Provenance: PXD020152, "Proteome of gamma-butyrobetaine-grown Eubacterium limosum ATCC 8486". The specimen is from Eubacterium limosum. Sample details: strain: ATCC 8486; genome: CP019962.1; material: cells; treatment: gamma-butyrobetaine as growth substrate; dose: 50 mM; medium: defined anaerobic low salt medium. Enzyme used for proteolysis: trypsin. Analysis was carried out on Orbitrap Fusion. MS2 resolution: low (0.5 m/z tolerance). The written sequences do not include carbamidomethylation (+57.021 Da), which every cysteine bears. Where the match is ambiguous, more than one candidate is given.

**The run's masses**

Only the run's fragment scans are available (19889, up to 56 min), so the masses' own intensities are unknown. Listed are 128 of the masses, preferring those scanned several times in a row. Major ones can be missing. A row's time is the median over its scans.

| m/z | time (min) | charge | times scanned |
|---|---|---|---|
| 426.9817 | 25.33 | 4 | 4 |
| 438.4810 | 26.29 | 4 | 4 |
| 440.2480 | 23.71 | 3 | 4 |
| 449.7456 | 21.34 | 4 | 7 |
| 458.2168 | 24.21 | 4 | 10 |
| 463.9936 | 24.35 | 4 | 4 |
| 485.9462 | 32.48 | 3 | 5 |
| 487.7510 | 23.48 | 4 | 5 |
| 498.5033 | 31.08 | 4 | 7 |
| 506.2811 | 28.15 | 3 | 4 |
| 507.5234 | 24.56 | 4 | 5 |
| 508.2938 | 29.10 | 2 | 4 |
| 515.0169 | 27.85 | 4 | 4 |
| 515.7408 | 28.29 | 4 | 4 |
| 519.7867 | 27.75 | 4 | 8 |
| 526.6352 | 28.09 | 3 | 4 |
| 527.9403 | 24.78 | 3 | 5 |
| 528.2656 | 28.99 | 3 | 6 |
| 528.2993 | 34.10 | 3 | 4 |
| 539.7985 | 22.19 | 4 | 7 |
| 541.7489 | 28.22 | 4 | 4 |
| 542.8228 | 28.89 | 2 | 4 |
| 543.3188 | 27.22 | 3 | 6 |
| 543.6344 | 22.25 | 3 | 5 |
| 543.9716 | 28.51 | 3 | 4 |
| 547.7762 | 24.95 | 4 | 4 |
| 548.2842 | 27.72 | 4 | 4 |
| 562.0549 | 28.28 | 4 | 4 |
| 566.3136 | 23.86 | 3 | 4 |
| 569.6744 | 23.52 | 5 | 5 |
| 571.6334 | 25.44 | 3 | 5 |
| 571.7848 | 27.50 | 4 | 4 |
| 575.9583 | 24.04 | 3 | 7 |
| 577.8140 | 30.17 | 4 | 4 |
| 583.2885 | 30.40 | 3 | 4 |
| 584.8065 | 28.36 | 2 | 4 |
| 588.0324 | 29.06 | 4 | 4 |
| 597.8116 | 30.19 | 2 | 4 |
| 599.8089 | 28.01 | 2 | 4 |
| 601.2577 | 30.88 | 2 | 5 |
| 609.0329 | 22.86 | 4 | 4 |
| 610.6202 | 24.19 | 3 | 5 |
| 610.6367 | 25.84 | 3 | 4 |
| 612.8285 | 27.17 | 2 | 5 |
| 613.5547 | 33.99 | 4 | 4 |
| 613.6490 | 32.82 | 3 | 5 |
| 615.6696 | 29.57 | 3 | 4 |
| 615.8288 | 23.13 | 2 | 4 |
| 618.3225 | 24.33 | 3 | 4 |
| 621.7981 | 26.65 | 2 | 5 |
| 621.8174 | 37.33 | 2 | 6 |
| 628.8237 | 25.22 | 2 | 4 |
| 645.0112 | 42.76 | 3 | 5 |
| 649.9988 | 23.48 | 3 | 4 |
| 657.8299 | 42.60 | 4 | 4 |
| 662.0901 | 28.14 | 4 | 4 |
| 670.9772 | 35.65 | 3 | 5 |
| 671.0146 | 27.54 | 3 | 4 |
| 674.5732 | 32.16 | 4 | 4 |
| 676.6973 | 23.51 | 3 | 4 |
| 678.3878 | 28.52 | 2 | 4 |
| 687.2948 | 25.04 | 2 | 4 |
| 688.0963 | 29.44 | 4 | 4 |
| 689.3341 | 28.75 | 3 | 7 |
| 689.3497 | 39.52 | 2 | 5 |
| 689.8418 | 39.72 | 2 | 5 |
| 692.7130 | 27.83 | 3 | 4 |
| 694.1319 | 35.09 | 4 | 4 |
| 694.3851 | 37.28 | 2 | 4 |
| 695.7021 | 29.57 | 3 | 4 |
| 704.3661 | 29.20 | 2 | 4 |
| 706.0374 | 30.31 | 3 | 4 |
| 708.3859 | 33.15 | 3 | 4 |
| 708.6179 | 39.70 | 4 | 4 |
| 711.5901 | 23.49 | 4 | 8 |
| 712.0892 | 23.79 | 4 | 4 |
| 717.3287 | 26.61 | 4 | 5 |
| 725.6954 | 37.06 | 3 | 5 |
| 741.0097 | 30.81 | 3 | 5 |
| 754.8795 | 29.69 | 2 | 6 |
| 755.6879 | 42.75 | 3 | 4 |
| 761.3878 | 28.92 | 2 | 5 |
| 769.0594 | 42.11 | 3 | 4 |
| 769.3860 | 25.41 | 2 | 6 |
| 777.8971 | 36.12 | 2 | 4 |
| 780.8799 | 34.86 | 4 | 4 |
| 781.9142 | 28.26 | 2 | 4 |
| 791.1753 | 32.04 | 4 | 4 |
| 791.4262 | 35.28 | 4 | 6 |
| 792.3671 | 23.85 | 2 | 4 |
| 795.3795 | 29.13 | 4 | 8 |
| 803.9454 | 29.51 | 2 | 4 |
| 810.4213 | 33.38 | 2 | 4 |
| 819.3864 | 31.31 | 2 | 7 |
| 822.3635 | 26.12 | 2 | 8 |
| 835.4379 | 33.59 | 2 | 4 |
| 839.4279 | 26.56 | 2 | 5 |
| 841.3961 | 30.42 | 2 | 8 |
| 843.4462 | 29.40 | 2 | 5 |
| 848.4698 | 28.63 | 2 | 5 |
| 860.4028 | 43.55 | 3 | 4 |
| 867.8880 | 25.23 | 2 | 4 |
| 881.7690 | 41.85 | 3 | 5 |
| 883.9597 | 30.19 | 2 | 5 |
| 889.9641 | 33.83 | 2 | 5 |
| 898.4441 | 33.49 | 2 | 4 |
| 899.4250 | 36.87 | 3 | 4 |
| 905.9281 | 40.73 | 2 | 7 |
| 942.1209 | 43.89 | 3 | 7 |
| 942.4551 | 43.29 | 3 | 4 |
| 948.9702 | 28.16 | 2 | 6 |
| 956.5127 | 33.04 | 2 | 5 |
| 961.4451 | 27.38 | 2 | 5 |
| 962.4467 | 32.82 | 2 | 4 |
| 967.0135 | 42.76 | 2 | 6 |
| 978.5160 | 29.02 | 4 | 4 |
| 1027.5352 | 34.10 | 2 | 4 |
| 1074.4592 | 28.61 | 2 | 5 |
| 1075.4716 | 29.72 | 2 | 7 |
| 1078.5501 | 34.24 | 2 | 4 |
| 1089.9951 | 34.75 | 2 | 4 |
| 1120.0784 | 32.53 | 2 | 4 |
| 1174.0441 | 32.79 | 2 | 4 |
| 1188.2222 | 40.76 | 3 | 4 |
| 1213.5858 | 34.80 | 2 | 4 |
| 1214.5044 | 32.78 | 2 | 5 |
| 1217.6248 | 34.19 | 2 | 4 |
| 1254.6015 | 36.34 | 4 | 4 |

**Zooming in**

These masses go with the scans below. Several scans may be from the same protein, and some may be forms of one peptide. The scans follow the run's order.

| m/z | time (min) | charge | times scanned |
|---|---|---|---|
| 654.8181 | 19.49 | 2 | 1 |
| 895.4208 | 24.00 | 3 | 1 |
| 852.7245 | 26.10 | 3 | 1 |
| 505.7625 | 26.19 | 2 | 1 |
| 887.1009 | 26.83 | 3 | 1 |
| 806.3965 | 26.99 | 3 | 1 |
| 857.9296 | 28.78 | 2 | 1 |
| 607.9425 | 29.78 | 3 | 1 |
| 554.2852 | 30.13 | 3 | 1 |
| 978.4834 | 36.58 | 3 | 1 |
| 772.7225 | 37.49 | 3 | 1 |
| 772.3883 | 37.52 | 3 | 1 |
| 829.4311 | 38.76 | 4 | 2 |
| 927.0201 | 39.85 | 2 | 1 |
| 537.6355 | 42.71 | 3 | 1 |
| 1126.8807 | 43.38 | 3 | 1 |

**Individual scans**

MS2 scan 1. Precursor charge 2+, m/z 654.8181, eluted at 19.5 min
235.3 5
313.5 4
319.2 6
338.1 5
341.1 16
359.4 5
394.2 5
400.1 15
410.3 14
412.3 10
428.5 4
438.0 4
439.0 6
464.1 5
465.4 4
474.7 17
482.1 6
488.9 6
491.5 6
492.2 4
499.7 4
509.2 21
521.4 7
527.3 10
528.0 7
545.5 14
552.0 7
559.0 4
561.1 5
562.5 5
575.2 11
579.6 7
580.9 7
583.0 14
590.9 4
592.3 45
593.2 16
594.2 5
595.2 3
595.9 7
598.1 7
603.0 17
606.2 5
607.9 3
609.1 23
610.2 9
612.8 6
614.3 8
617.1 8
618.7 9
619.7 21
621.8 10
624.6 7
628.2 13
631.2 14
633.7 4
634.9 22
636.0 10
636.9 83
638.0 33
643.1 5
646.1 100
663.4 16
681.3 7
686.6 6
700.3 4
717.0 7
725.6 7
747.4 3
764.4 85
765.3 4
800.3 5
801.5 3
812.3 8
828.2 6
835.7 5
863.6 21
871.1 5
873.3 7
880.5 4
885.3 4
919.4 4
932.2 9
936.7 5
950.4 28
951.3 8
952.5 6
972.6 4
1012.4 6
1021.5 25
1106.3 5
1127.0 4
Peptide: EGTASVTATTAN[+0.9840]GK (good)
Source protein: Ig-like domain-containing protein (PTZ04_20525, A0ABT5UUK4)
Fragment ions:
y3	319.2
y6	592.3
y7	663.4
y8	764.4
y9	863.6
y10	950.4
y11	1021.5
b6	545.5
b10	919.4
y8-NH3	747.4
b4-H2O	341.1
b6-H2O	527.3
b7-H2O	628.2
b9-H2O	800.3
b11-H2O	972.6
precursor-H2O++	646.1
y6 13C	593.2
y8 13C	765.3
b9-H2O 13C	801.5
y10 13C	951.3

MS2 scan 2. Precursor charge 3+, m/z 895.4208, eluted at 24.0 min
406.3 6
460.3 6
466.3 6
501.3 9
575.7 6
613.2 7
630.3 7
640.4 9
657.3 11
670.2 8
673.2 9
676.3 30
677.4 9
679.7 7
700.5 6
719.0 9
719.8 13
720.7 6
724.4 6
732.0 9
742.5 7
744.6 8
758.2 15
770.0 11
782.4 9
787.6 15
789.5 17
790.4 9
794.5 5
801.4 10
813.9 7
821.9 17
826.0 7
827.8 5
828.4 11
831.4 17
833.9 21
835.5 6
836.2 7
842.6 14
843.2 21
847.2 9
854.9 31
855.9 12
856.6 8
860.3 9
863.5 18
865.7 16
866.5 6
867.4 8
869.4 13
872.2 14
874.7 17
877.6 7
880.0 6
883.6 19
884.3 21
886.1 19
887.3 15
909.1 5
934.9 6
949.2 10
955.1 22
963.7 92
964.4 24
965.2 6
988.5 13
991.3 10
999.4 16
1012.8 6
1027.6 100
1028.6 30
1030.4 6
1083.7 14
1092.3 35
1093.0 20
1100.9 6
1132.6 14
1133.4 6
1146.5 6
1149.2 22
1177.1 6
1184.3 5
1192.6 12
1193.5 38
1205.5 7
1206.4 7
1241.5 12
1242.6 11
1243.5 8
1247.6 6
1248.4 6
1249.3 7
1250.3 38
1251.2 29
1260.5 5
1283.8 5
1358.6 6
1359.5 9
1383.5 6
Peptide: ALDSNEGAGTTQTYNDGGSGDGNIIKK isolated at M+1 (firm)
Source protein: Ig-like domain-containing protein (PTZ04_20525, A0ABT5UUK4)
Fragment ions:
y7	787.6
y10	988.5
y14++	719.8
y15++	770.0
y17++	884.3
y18++	934.9
y19++	963.7
y21++	1027.6
y23++	1149.2
y24++	1192.6
y25++	1250.3
b6	630.3
b8	758.2
b20++	949.2
b6-NH3	613.2
b7-NH3	670.2
y4 or b5	501.3
y16++ or y25+++	833.9
b11-H2O or y20++	999.4
y22++ or b23++	1092.3

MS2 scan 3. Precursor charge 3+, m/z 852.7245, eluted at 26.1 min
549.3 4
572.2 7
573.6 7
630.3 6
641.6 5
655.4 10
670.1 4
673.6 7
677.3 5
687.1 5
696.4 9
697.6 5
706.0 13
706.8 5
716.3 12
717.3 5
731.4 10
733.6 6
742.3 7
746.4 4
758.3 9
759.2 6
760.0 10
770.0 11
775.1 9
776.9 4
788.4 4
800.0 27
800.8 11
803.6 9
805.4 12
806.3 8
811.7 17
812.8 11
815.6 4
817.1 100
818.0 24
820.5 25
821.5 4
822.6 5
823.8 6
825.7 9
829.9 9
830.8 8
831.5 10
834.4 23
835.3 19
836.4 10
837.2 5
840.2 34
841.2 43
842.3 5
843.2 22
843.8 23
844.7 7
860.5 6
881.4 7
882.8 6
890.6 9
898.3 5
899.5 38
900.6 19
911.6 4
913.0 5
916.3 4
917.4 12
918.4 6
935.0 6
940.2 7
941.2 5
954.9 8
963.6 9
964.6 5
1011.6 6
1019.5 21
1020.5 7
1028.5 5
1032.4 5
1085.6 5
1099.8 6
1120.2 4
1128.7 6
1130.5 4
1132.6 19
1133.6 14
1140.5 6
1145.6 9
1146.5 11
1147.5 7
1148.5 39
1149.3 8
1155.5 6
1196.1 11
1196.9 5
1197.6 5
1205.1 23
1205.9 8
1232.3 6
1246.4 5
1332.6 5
Peptide: ALDSNEGAGTTQTYNDGGSGDGNIIK isolated at M+1 (firm)
Source protein: Ig-like domain-containing protein (PTZ04_20525, A0ABT5UUK4)
Fragment ions:
y7	716.3
y9	860.5
y10	917.4
y11	1032.4
y12	1146.5
y13++	655.4
y14++	706.0
y15++	770.0
y16++	820.5
y18++	899.5
y20++	963.6
b6	630.3
b7	687.1
b8	758.3
b10	916.3
b12	1145.6
b13	1246.4
b24++	1148.5
b25++	1205.1
b14-H2O++	696.4
b25-H2O++	1196.1
y7 13C	717.3
b8 13C	759.2
y10 13C	918.4
y12 13C	1147.5

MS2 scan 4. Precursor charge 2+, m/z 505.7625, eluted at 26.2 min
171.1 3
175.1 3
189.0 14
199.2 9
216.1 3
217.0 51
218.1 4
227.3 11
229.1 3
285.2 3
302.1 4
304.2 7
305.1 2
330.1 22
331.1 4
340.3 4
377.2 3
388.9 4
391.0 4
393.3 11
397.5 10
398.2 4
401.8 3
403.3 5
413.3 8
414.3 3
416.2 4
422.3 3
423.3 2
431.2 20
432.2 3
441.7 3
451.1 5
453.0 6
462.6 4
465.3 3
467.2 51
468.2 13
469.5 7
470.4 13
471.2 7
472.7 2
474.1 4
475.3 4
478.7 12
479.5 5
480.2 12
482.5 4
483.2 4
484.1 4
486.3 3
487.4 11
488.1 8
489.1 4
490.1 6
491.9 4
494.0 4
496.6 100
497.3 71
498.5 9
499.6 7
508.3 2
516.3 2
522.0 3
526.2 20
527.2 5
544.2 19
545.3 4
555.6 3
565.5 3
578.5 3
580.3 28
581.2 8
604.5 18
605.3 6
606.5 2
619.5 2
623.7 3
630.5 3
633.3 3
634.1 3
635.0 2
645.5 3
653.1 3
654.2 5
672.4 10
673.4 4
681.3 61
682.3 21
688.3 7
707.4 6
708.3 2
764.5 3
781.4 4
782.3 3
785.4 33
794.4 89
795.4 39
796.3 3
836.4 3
Peptide: SELTLYER (firm)
Source protein: Signal recognition particle receptor FtsY (ftsY, A0AAC9W3V3)
Fragment ions:
y1	175.1
y2	304.2
y3	467.2
y4	580.3
y5	681.3
y6	794.4
b2	217.0
b3	330.1
b4	431.2
b5	544.2
b7	836.4
b2-H2O	199.2
b5-H2O	526.2
a2	189.0
a3	302.1
precursor-H2O++	496.6
b4 13C	432.2
y3 13C	468.2
b5-H2O 13C	527.2
b5 13C	545.3
y4 13C	581.2
y5 13C	682.3
y6 13C	795.4

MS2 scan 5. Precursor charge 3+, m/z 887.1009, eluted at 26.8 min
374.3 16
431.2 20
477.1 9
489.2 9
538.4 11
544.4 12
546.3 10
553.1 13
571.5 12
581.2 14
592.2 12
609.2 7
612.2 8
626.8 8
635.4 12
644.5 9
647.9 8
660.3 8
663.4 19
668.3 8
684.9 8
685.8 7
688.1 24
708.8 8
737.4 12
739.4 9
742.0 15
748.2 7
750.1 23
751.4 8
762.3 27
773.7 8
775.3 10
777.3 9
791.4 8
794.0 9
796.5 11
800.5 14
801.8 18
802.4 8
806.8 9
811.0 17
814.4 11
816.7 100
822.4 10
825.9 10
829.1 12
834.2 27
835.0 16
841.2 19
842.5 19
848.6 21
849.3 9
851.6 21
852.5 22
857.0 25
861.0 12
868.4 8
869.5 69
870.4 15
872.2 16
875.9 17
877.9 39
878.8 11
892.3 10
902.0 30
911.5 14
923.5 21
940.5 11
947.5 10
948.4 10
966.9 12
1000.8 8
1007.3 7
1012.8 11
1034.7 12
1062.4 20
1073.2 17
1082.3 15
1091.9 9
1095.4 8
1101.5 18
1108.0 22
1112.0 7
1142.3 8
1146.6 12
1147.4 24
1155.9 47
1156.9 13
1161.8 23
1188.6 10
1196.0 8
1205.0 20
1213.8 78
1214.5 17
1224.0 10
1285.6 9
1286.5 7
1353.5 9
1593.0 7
Peptide: IVHFDDSKDEVNVVDNAVADKDSK (firm)
Source protein: Ig-like domain-containing protein (PTZ04_20525, A0ABT5UUK4)
Fragment ions:
y4	477.1
y5	592.2
y6	663.4
y7	762.3
y9	947.5
y10	1062.4
y13++	688.1
y14++	737.4
y17++	923.5
y18++	966.9
y20++	1082.3
y22++	1224.0
y22+++	816.7
b5	612.2
b7	814.4
b11	1285.6
b13++	750.1
b15++	857.0
b19++	1034.7
b22++	1213.8
y21++ or b21++	1155.9
b11 13C	1286.5

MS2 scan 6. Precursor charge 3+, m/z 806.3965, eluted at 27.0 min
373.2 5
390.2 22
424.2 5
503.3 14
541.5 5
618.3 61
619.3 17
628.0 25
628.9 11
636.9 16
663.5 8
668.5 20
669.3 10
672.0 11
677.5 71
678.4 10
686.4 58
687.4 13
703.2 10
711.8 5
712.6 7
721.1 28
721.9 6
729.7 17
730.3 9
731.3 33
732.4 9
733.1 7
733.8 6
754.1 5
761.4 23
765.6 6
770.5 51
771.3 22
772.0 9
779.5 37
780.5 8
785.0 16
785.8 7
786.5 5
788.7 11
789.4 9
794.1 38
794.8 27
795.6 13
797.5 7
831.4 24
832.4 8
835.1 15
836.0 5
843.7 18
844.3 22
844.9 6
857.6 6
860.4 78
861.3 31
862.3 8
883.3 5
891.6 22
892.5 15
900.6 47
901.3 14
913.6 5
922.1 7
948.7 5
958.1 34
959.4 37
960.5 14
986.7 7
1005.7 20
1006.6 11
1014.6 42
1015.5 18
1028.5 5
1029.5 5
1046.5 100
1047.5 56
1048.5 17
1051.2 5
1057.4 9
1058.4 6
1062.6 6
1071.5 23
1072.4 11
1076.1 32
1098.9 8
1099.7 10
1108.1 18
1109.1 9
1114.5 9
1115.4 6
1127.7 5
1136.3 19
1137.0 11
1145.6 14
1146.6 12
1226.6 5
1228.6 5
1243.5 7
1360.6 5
Peptide: TTNEEKQPEGGTVSVELDLNEK (firm)
Source protein: Ig-like domain-containing protein (PTZ04_20525, A0ABT5UUK4)
Fragment ions:
y3	390.2
y4	503.3
y5	618.3
y6	731.3
y7	860.4
y8	959.4
y9	1046.5
y10	1145.6
y13	1360.6
y15++	794.1
y17++	922.1
y18++	986.7
y20++	1108.1
b6	703.2
b7	831.4
b9	1057.4
b10	1114.5
b12++	636.9
b13++	686.4
b14++	729.7
b15++	779.5
b17++	900.6
b18++	958.1
b19++	1014.6
b20++	1071.5
b21++	1136.3
y3-NH3	373.2
y9-H2O	1028.5
y11-H2O	1228.6
y15-H2O++	785.0
b12-H2O++	628.0
b13-H2O++	677.5
b15-H2O++	770.5
b16-H2O++	835.1
b17-H2O++	891.6
b20-H2O++	1062.6
y5 13C	619.3
y6 13C	732.4
b7 13C	832.4
y7 13C	861.3
y8 13C	960.5
y9 13C	1047.5
b9 13C	1058.4
b10 13C	1115.4
y10 13C	1146.6

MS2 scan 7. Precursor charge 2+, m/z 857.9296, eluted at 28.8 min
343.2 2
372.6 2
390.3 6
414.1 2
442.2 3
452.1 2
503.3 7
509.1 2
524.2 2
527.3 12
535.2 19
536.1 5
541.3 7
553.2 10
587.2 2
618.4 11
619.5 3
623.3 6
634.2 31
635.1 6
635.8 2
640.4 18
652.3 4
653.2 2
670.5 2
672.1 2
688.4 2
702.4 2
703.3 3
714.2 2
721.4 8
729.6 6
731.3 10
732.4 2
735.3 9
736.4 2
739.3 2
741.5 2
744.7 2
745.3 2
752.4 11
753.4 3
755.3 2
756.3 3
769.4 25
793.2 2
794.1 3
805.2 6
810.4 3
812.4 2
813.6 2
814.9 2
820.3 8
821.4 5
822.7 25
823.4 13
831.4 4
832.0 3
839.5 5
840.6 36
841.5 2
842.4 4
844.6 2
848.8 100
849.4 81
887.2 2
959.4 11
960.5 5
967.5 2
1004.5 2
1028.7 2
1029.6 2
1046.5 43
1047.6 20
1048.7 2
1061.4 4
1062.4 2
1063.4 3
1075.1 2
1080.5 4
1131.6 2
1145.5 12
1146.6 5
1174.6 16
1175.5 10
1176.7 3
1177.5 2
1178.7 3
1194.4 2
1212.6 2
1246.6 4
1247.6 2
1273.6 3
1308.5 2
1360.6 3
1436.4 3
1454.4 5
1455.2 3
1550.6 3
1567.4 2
Against scan 6, this peptide measures about 702.32 Da lighter. The peaks in common include scan 6's y3, y4, y5, y6, y8, y9, y10 and y13.
Peptide: QPEGGTVSVELDLNEK (firm)
Source protein: Ig-like domain-containing protein (PTZ04_20525, A0ABT5UUK4)
Fragment ions:
y3	390.3
y4	503.3
y5	618.4
y6	731.3
y8	959.4
y9	1046.5
y10	1145.5
y11	1246.6
y13	1360.6
b8	756.3
b12	1212.6
y6-NH3	714.2
y7-H2O	842.4
b5-NH3	452.1
b6-NH3	553.2
b7-NH3	652.3
b8-NH3	739.3
b11-NH3	1080.5
b12-H2O	1194.4
b13-NH3	1308.5
b15-H2O	1550.6
precursor-H2O++	848.8
y5 13C	619.5
b7-NH3 13C	653.2
y6 13C	732.4
y8 13C	960.5
y9 13C	1047.6
y10 13C	1146.6
y11 13C	1247.6

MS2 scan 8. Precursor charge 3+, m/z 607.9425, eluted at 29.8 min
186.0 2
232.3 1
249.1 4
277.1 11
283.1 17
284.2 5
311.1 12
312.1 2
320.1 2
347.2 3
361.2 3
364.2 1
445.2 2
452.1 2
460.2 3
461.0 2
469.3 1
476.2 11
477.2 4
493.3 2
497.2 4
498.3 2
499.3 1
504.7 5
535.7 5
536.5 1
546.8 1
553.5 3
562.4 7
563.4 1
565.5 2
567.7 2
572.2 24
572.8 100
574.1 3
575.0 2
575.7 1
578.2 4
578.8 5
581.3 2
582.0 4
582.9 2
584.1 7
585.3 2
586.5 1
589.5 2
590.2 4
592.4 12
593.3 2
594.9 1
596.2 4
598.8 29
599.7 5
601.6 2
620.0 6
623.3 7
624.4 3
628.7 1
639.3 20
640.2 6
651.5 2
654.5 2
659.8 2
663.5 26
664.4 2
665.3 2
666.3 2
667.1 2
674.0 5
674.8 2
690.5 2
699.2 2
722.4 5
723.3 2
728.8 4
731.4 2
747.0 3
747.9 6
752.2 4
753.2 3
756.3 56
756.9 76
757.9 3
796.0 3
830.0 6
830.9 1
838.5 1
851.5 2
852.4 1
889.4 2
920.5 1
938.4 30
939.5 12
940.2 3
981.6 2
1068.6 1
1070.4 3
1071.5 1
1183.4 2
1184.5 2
Peptide: YFWSDNKELYDEGR (firm)
Source protein: Ig-like domain-containing protein (PTZ04_20525, A0ABT5UUK4)
Fragment ions:
y3	361.2
y4	476.2
y5	639.3
y6	752.2
y9++	562.4
y10++	620.0
y11++	663.5
y12++	756.3
y13++	830.0
b2	311.1
b3	497.2
b8	1070.4
b8++	535.7
b9++	592.4
b10++	674.0
b12++	796.0
a2	283.1
y4 13C	477.2
y5 13C	640.2
b8 13C	1071.5

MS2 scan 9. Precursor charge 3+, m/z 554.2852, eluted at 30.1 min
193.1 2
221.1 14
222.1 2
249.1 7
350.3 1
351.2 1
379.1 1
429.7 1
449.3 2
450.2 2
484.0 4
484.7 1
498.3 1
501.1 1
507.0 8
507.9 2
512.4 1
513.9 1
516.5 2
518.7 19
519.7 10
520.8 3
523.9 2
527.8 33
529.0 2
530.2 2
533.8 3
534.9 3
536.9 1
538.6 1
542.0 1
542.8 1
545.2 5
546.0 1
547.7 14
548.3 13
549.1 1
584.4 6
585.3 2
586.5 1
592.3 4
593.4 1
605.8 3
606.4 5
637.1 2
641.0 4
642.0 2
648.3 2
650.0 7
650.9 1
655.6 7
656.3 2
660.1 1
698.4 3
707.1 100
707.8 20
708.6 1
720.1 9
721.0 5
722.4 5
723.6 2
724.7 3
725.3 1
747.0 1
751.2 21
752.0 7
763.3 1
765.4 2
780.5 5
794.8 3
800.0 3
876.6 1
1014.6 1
Peptide: TFNDAVHLDGIVMTK (firm)
Source protein: Signal recognition particle receptor FtsY (ftsY, A0AAC9W3V3)
Fragment ions:
y12++	650.0
y13++	707.1
y14++	780.5
b2	249.1
y10-H2O++	547.7
a2	221.1

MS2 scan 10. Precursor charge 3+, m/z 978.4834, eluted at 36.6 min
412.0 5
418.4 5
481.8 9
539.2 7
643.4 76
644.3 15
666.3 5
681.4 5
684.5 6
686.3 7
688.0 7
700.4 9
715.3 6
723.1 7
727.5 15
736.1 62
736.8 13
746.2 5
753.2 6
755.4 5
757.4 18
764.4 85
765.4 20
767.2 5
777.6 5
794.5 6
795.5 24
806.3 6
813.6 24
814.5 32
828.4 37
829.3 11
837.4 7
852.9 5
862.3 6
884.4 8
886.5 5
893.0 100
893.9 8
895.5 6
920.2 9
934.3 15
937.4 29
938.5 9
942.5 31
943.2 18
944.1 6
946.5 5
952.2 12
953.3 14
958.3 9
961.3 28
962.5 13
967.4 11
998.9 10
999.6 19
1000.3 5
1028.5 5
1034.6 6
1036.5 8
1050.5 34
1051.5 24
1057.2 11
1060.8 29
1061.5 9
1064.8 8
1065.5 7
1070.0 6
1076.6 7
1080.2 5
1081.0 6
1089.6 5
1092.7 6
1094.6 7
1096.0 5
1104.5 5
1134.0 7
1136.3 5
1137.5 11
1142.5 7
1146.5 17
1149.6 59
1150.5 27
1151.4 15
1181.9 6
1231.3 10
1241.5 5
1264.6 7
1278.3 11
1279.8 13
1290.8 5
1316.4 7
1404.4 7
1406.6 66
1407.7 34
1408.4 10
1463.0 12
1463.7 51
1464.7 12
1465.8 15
Peptide: VIFIDEGYIVEQGPPSEVFGNPQNER (firm)
Source protein: Amino acid ABC transporter ATP-binding protein (PTZ04_20800, A0ABT5UWH0)
Fragment ions:
y3	418.4
y5	643.4
y6	757.4
y7	814.5
y8	961.3
y13++	736.1
y14++	764.4
y15++	828.4
y16++	893.0
y17++	942.5
y18++	998.9
y22++	1231.3
b9	1050.5
b10	1149.6
b12	1406.6
b13	1463.7
b19++	1060.8
b21++	1146.5
b8 or b17++	937.4
y5 13C	644.3
y8 13C	962.5
b9 13C	1051.5
b10 13C	1150.5
b12 13C	1407.7
b13 13C	1464.7

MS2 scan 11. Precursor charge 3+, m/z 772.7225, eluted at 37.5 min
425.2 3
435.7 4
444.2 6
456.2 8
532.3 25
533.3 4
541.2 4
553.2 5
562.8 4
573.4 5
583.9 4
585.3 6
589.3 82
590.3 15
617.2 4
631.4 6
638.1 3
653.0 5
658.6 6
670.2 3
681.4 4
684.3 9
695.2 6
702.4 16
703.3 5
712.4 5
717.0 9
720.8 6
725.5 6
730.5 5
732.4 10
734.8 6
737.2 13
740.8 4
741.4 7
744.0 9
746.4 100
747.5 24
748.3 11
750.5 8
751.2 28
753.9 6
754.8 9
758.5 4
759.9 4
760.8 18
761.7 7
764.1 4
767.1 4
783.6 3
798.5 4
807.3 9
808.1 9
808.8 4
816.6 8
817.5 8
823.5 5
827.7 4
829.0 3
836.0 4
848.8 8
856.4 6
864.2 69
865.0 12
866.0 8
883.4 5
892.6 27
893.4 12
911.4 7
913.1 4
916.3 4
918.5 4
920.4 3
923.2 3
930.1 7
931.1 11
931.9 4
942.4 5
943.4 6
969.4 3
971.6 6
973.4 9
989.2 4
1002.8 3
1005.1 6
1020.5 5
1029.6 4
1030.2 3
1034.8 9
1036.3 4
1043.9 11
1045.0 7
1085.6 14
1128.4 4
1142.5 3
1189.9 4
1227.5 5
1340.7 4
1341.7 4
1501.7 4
Peptide: DINLEVEEGEVICIIGPSGSGK isolated at M+1 (firm)
Source protein: Amino acid ABC transporter ATP-binding protein (PTZ04_20800, A0ABT5UWH0)
Fragment ions:
y6	532.3
y7	589.3
y8	702.4
y16++	816.6
y20++	1043.9
b4	456.2
b5	585.3
b6	684.3
b8	942.4
b10	1128.4
b11	1227.5
b12	1340.7
b13++	751.2
b15++	864.2
b16++	892.6
b14++ or y16-H2O++	807.3
y6 13C	533.3
y7 13C	590.3
y8 13C	703.3
b12 13C	1341.7

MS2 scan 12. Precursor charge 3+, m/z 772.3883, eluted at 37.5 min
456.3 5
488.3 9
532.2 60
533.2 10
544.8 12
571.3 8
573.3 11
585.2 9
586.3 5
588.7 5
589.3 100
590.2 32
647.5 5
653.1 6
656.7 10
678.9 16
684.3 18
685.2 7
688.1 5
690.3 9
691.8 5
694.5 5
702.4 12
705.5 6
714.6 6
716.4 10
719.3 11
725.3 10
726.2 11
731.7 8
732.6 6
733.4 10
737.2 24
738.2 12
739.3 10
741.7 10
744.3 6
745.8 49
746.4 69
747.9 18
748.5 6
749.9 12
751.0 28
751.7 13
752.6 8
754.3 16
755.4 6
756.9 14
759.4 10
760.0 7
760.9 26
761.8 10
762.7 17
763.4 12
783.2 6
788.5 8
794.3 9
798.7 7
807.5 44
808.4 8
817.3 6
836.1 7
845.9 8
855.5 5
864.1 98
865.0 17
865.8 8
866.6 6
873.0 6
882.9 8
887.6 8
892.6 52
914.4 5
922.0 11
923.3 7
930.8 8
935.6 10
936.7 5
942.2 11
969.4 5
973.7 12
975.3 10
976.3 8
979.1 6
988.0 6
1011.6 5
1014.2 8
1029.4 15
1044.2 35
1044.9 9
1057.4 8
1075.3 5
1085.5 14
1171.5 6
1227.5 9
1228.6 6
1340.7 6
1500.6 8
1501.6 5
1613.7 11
Peptide: DINLEVEEGEVICIIGPSGSGK (firm)
Source protein: Amino acid ABC transporter ATP-binding protein (PTZ04_20800, A0ABT5UWH0)
Fragment ions:
y6	532.2
y7	589.3
y8	702.4
y10	975.3
y10++	488.3
y11++	544.8
y15++	751.7
y18++	930.8
y20++	1044.2
b4	456.3
b5	585.2
b6	684.3
b11	1227.5
b12	1340.7
b13	1500.6
b13++	751.0
b14	1613.7
b14++	807.5
b15++	864.1
b16++	892.6
y7-H2O	571.3
a8	914.4
y6 13C	533.2
y7 13C	590.2
b6 13C	685.2
b11 13C	1228.6
b13 13C	1501.6

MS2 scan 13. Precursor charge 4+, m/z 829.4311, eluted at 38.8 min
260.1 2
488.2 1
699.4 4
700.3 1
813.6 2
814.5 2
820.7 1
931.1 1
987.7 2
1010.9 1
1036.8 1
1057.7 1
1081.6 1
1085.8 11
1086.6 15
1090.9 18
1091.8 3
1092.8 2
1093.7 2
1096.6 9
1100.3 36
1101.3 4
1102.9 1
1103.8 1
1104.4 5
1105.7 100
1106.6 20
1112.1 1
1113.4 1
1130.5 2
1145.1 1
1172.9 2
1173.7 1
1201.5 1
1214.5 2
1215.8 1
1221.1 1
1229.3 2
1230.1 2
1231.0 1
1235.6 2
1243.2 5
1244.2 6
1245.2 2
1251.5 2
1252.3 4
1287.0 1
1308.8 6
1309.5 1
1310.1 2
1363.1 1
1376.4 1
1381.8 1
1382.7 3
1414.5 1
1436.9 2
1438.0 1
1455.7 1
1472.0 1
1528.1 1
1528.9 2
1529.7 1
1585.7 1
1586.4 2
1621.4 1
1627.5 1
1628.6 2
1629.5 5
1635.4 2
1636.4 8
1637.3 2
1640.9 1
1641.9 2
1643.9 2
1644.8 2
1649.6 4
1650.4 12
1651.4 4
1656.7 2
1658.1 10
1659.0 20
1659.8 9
Peptide: unassigned

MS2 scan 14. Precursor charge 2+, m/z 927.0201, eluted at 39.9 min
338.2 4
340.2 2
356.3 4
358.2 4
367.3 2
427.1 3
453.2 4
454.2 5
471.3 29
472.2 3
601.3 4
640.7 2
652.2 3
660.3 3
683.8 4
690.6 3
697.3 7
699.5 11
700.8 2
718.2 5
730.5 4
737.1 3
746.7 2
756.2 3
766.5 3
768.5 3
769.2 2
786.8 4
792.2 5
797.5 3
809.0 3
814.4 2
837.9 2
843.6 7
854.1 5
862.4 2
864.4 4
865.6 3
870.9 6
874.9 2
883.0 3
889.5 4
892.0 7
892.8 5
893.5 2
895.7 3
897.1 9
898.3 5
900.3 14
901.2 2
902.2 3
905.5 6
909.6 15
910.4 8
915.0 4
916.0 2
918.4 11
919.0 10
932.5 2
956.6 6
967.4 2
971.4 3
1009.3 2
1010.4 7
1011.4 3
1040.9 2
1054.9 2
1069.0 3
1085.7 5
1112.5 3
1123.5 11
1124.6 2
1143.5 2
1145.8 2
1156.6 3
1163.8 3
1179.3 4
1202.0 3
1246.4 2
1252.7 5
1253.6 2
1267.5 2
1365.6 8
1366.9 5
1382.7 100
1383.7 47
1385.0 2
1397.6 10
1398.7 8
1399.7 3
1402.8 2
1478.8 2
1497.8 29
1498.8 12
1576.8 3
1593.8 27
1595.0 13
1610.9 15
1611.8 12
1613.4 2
Peptide: NKLDPEAEILEILDIK (firm)
Source protein: Ig-like domain-containing protein (PTZ04_20525, A0ABT5UUK4)
Fragment ions:
y5	601.3
y6	730.5
y7	843.6
y8	956.6
y9	1085.7
y10	1156.6
y12	1382.7
y13	1497.8
y14	1610.9
b3	356.3
b4	471.3
b6	697.3
b7	768.5
b8	897.1
b9	1010.4
b10	1123.5
b11	1252.7
b13	1478.8
b14	1593.8
y3-NH3	358.2
b3-H2O	338.2
b4-H2O	453.2
b4-NH3	454.2
b14-NH3	1576.8
b4 13C	472.2
b8 13C	898.3
b9 13C	1011.4
b10 13C	1124.6
b11 13C	1253.6
y12 13C	1383.7
y13 13C	1498.8
y14 13C	1611.8

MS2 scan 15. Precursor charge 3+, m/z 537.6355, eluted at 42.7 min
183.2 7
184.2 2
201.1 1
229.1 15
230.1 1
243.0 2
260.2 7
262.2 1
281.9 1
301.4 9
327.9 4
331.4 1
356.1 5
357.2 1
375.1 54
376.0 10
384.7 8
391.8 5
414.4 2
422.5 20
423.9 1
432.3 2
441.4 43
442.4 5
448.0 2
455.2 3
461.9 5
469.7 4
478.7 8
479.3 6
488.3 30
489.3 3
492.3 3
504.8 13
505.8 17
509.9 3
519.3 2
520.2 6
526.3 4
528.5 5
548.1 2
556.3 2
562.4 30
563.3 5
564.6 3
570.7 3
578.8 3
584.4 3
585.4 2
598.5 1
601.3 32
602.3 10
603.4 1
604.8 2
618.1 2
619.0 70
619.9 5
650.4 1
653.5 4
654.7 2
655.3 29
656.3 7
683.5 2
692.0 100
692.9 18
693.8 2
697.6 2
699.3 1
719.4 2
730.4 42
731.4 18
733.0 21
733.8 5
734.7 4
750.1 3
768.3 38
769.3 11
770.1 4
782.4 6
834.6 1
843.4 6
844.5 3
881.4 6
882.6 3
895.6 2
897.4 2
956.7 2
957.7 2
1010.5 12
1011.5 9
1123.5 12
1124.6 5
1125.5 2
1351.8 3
Relative to scan 14, this peptide measures about 242.14 Da lighter. Shared peaks include that scan's y5, y6, y7 and y8. Shifted by that mass: scan 14's b4 to 229.1 (b2 here), b6 to 455.2 (b4 here), b7 to 526.3 (b5 here), b8 to 655.3 (b6 here), b9 to 768.3 (b7 here).
Peptide: LDPEAEILEILDIK (firm)
Source protein: Ig-like domain-containing protein (PTZ04_20525, A0ABT5UUK4)
Fragment ions:
y2	260.2
y3	375.1
y4	488.3
y5	601.3
y5++	301.4
y6	730.4
y7	843.4
y7++	422.5
y8	956.7
y10++	578.8
y12++	692.0
b2	229.1
b4	455.2
b5	526.3
b6	655.3
b7	768.3
b7++	384.7
b8	881.4
b8++	441.4
b9	1010.5
b9++	505.8
b10	1123.5
b10++	562.4
b11++	619.0
b12	1351.8
b13++	733.0
b8-H2O++	432.3
y3 13C	376.0
y4 13C	489.3
y5 13C	602.3
b6 13C	656.3
y6 13C	731.4
b7 13C	769.3
y7 13C	844.5
b8 13C	882.6
b9 13C	1011.5
b10 13C	1124.6

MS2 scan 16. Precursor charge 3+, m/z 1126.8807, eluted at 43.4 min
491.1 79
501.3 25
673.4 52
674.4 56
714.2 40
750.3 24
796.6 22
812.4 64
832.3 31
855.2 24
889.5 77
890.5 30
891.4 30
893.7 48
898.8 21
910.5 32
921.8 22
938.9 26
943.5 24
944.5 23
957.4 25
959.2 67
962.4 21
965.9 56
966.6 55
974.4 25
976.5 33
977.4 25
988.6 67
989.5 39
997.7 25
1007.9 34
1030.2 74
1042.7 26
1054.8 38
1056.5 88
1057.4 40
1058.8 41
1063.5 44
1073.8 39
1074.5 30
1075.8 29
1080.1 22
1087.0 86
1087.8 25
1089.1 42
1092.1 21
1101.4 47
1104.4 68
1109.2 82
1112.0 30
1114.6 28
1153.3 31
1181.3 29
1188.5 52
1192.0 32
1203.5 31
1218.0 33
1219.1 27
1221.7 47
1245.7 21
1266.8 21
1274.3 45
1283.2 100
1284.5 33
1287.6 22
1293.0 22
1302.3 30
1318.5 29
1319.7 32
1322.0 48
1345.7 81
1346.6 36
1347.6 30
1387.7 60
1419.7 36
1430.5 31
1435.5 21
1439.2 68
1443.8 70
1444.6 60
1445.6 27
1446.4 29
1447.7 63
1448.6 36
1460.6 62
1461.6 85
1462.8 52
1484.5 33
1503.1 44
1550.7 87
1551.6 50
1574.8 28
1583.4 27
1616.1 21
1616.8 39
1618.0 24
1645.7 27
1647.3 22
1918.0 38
Peptide: ALAMNPDVMLFDEPTSALDPEMVGEVLNVMK isolated at M+2 (fair); alternatively ALAMNPDVMLFDEPTSALDPEMVGEVLN[+0.9840]VMK isolated at M+1 (speculative)
Source protein: Amino acid ABC transporter ATP-binding protein (PTZ04_20800, A0ABT5UWH0)
Fragment ions for the first candidate:
y4	491.1
y7	832.3
y8	889.5
y9	988.6
y12	1345.7
y13	1460.6
y18++	965.9
y19++	1030.2
y22++	1218.0
y23++	1283.2
b5	501.3
b8	812.4
b9	943.5
b10	1056.5
b11	1203.5
b12	1318.5
b13	1447.7
b15	1645.7
b18++	959.2
b27++	1443.8
b29++	1550.7
b30++	1616.1
y8 13C	890.5
y9 13C	989.5
b10 13C	1057.4
y12 13C	1346.6
b13 13C	1448.6

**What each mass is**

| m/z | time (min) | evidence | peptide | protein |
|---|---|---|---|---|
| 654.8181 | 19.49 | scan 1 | EGTASVTATTAN[+0.9840]GK | Ig-like domain-containing protein (A0ABT5UUK4) |
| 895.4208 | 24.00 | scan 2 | ALDSNEGAGTTQTYNDGGSGDGNIIKK isolated at M+1 | Ig-like domain-containing protein (A0ABT5UUK4) |
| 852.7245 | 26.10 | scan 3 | ALDSNEGAGTTQTYNDGGSGDGNIIK isolated at M+1 | Ig-like domain-containing protein (A0ABT5UUK4) |
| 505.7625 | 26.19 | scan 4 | SELTLYER | ftsY |
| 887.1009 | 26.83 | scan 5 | IVHFDDSKDEVNVVDNAVADKDSK | Ig-like domain-containing protein (A0ABT5UUK4) |
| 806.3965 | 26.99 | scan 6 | TTNEEKQPEGGTVSVELDLNEK | Ig-like domain-containing protein (A0ABT5UUK4) |
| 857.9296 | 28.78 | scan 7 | QPEGGTVSVELDLNEK | Ig-like domain-containing protein (A0ABT5UUK4) |
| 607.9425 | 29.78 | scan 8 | YFWSDNKELYDEGR | Ig-like domain-containing protein (A0ABT5UUK4) |
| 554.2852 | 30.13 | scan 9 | TFNDAVHLDGIVMTK | ftsY |
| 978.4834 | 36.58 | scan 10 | VIFIDEGYIVEQGPPSEVFGNPQNER | Amino acid ABC transporter ATP-binding protein (A0ABT5UWH0) |
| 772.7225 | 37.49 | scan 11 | DINLEVEEGEVICIIGPSGSGK isolated at M+1 | Amino acid ABC transporter ATP-binding protein (A0ABT5UWH0) |
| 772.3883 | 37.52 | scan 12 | DINLEVEEGEVICIIGPSGSGK | Amino acid ABC transporter ATP-binding protein (A0ABT5UWH0) |
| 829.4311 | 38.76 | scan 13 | no label | - |
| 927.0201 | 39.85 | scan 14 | NKLDPEAEILEILDIK | Ig-like domain-containing protein (A0ABT5UUK4) |
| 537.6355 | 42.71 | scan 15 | LDPEAEILEILDIK | Ig-like domain-containing protein (A0ABT5UUK4) |
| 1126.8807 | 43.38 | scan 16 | ALAMNPDVMLFDEPTSALDPEMVGEVLNVMK isolated at M+2 (uncertain) | Amino acid ABC transporter ATP-binding protein (A0ABT5UWH0) |

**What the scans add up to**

- Scans 1, 2, 3, 5, 6, 7, 8, 14 and 15: 9 peptides of Ig-like domain-containing protein (PTZ04_20525, A0ABT5UUK4). These scans cover residues 103-116, 327-342, 347-368, 377-400, 478-491 and 501-527 of its 582 residues.
- Scans 4 and 9: 2 peptides of Signal recognition particle receptor FtsY (ftsY, A0AAC9W3V3). These scans cover residues 2-9 and 240-254 of its 311 residues.
- Scans 10, 11, 12 and 16: 3 peptides of Amino acid ABC transporter ATP-binding protein (PTZ04_20800, A0ABT5UWH0). These scans cover residues 21-42, 152-182 and 208-233 of its 242 residues.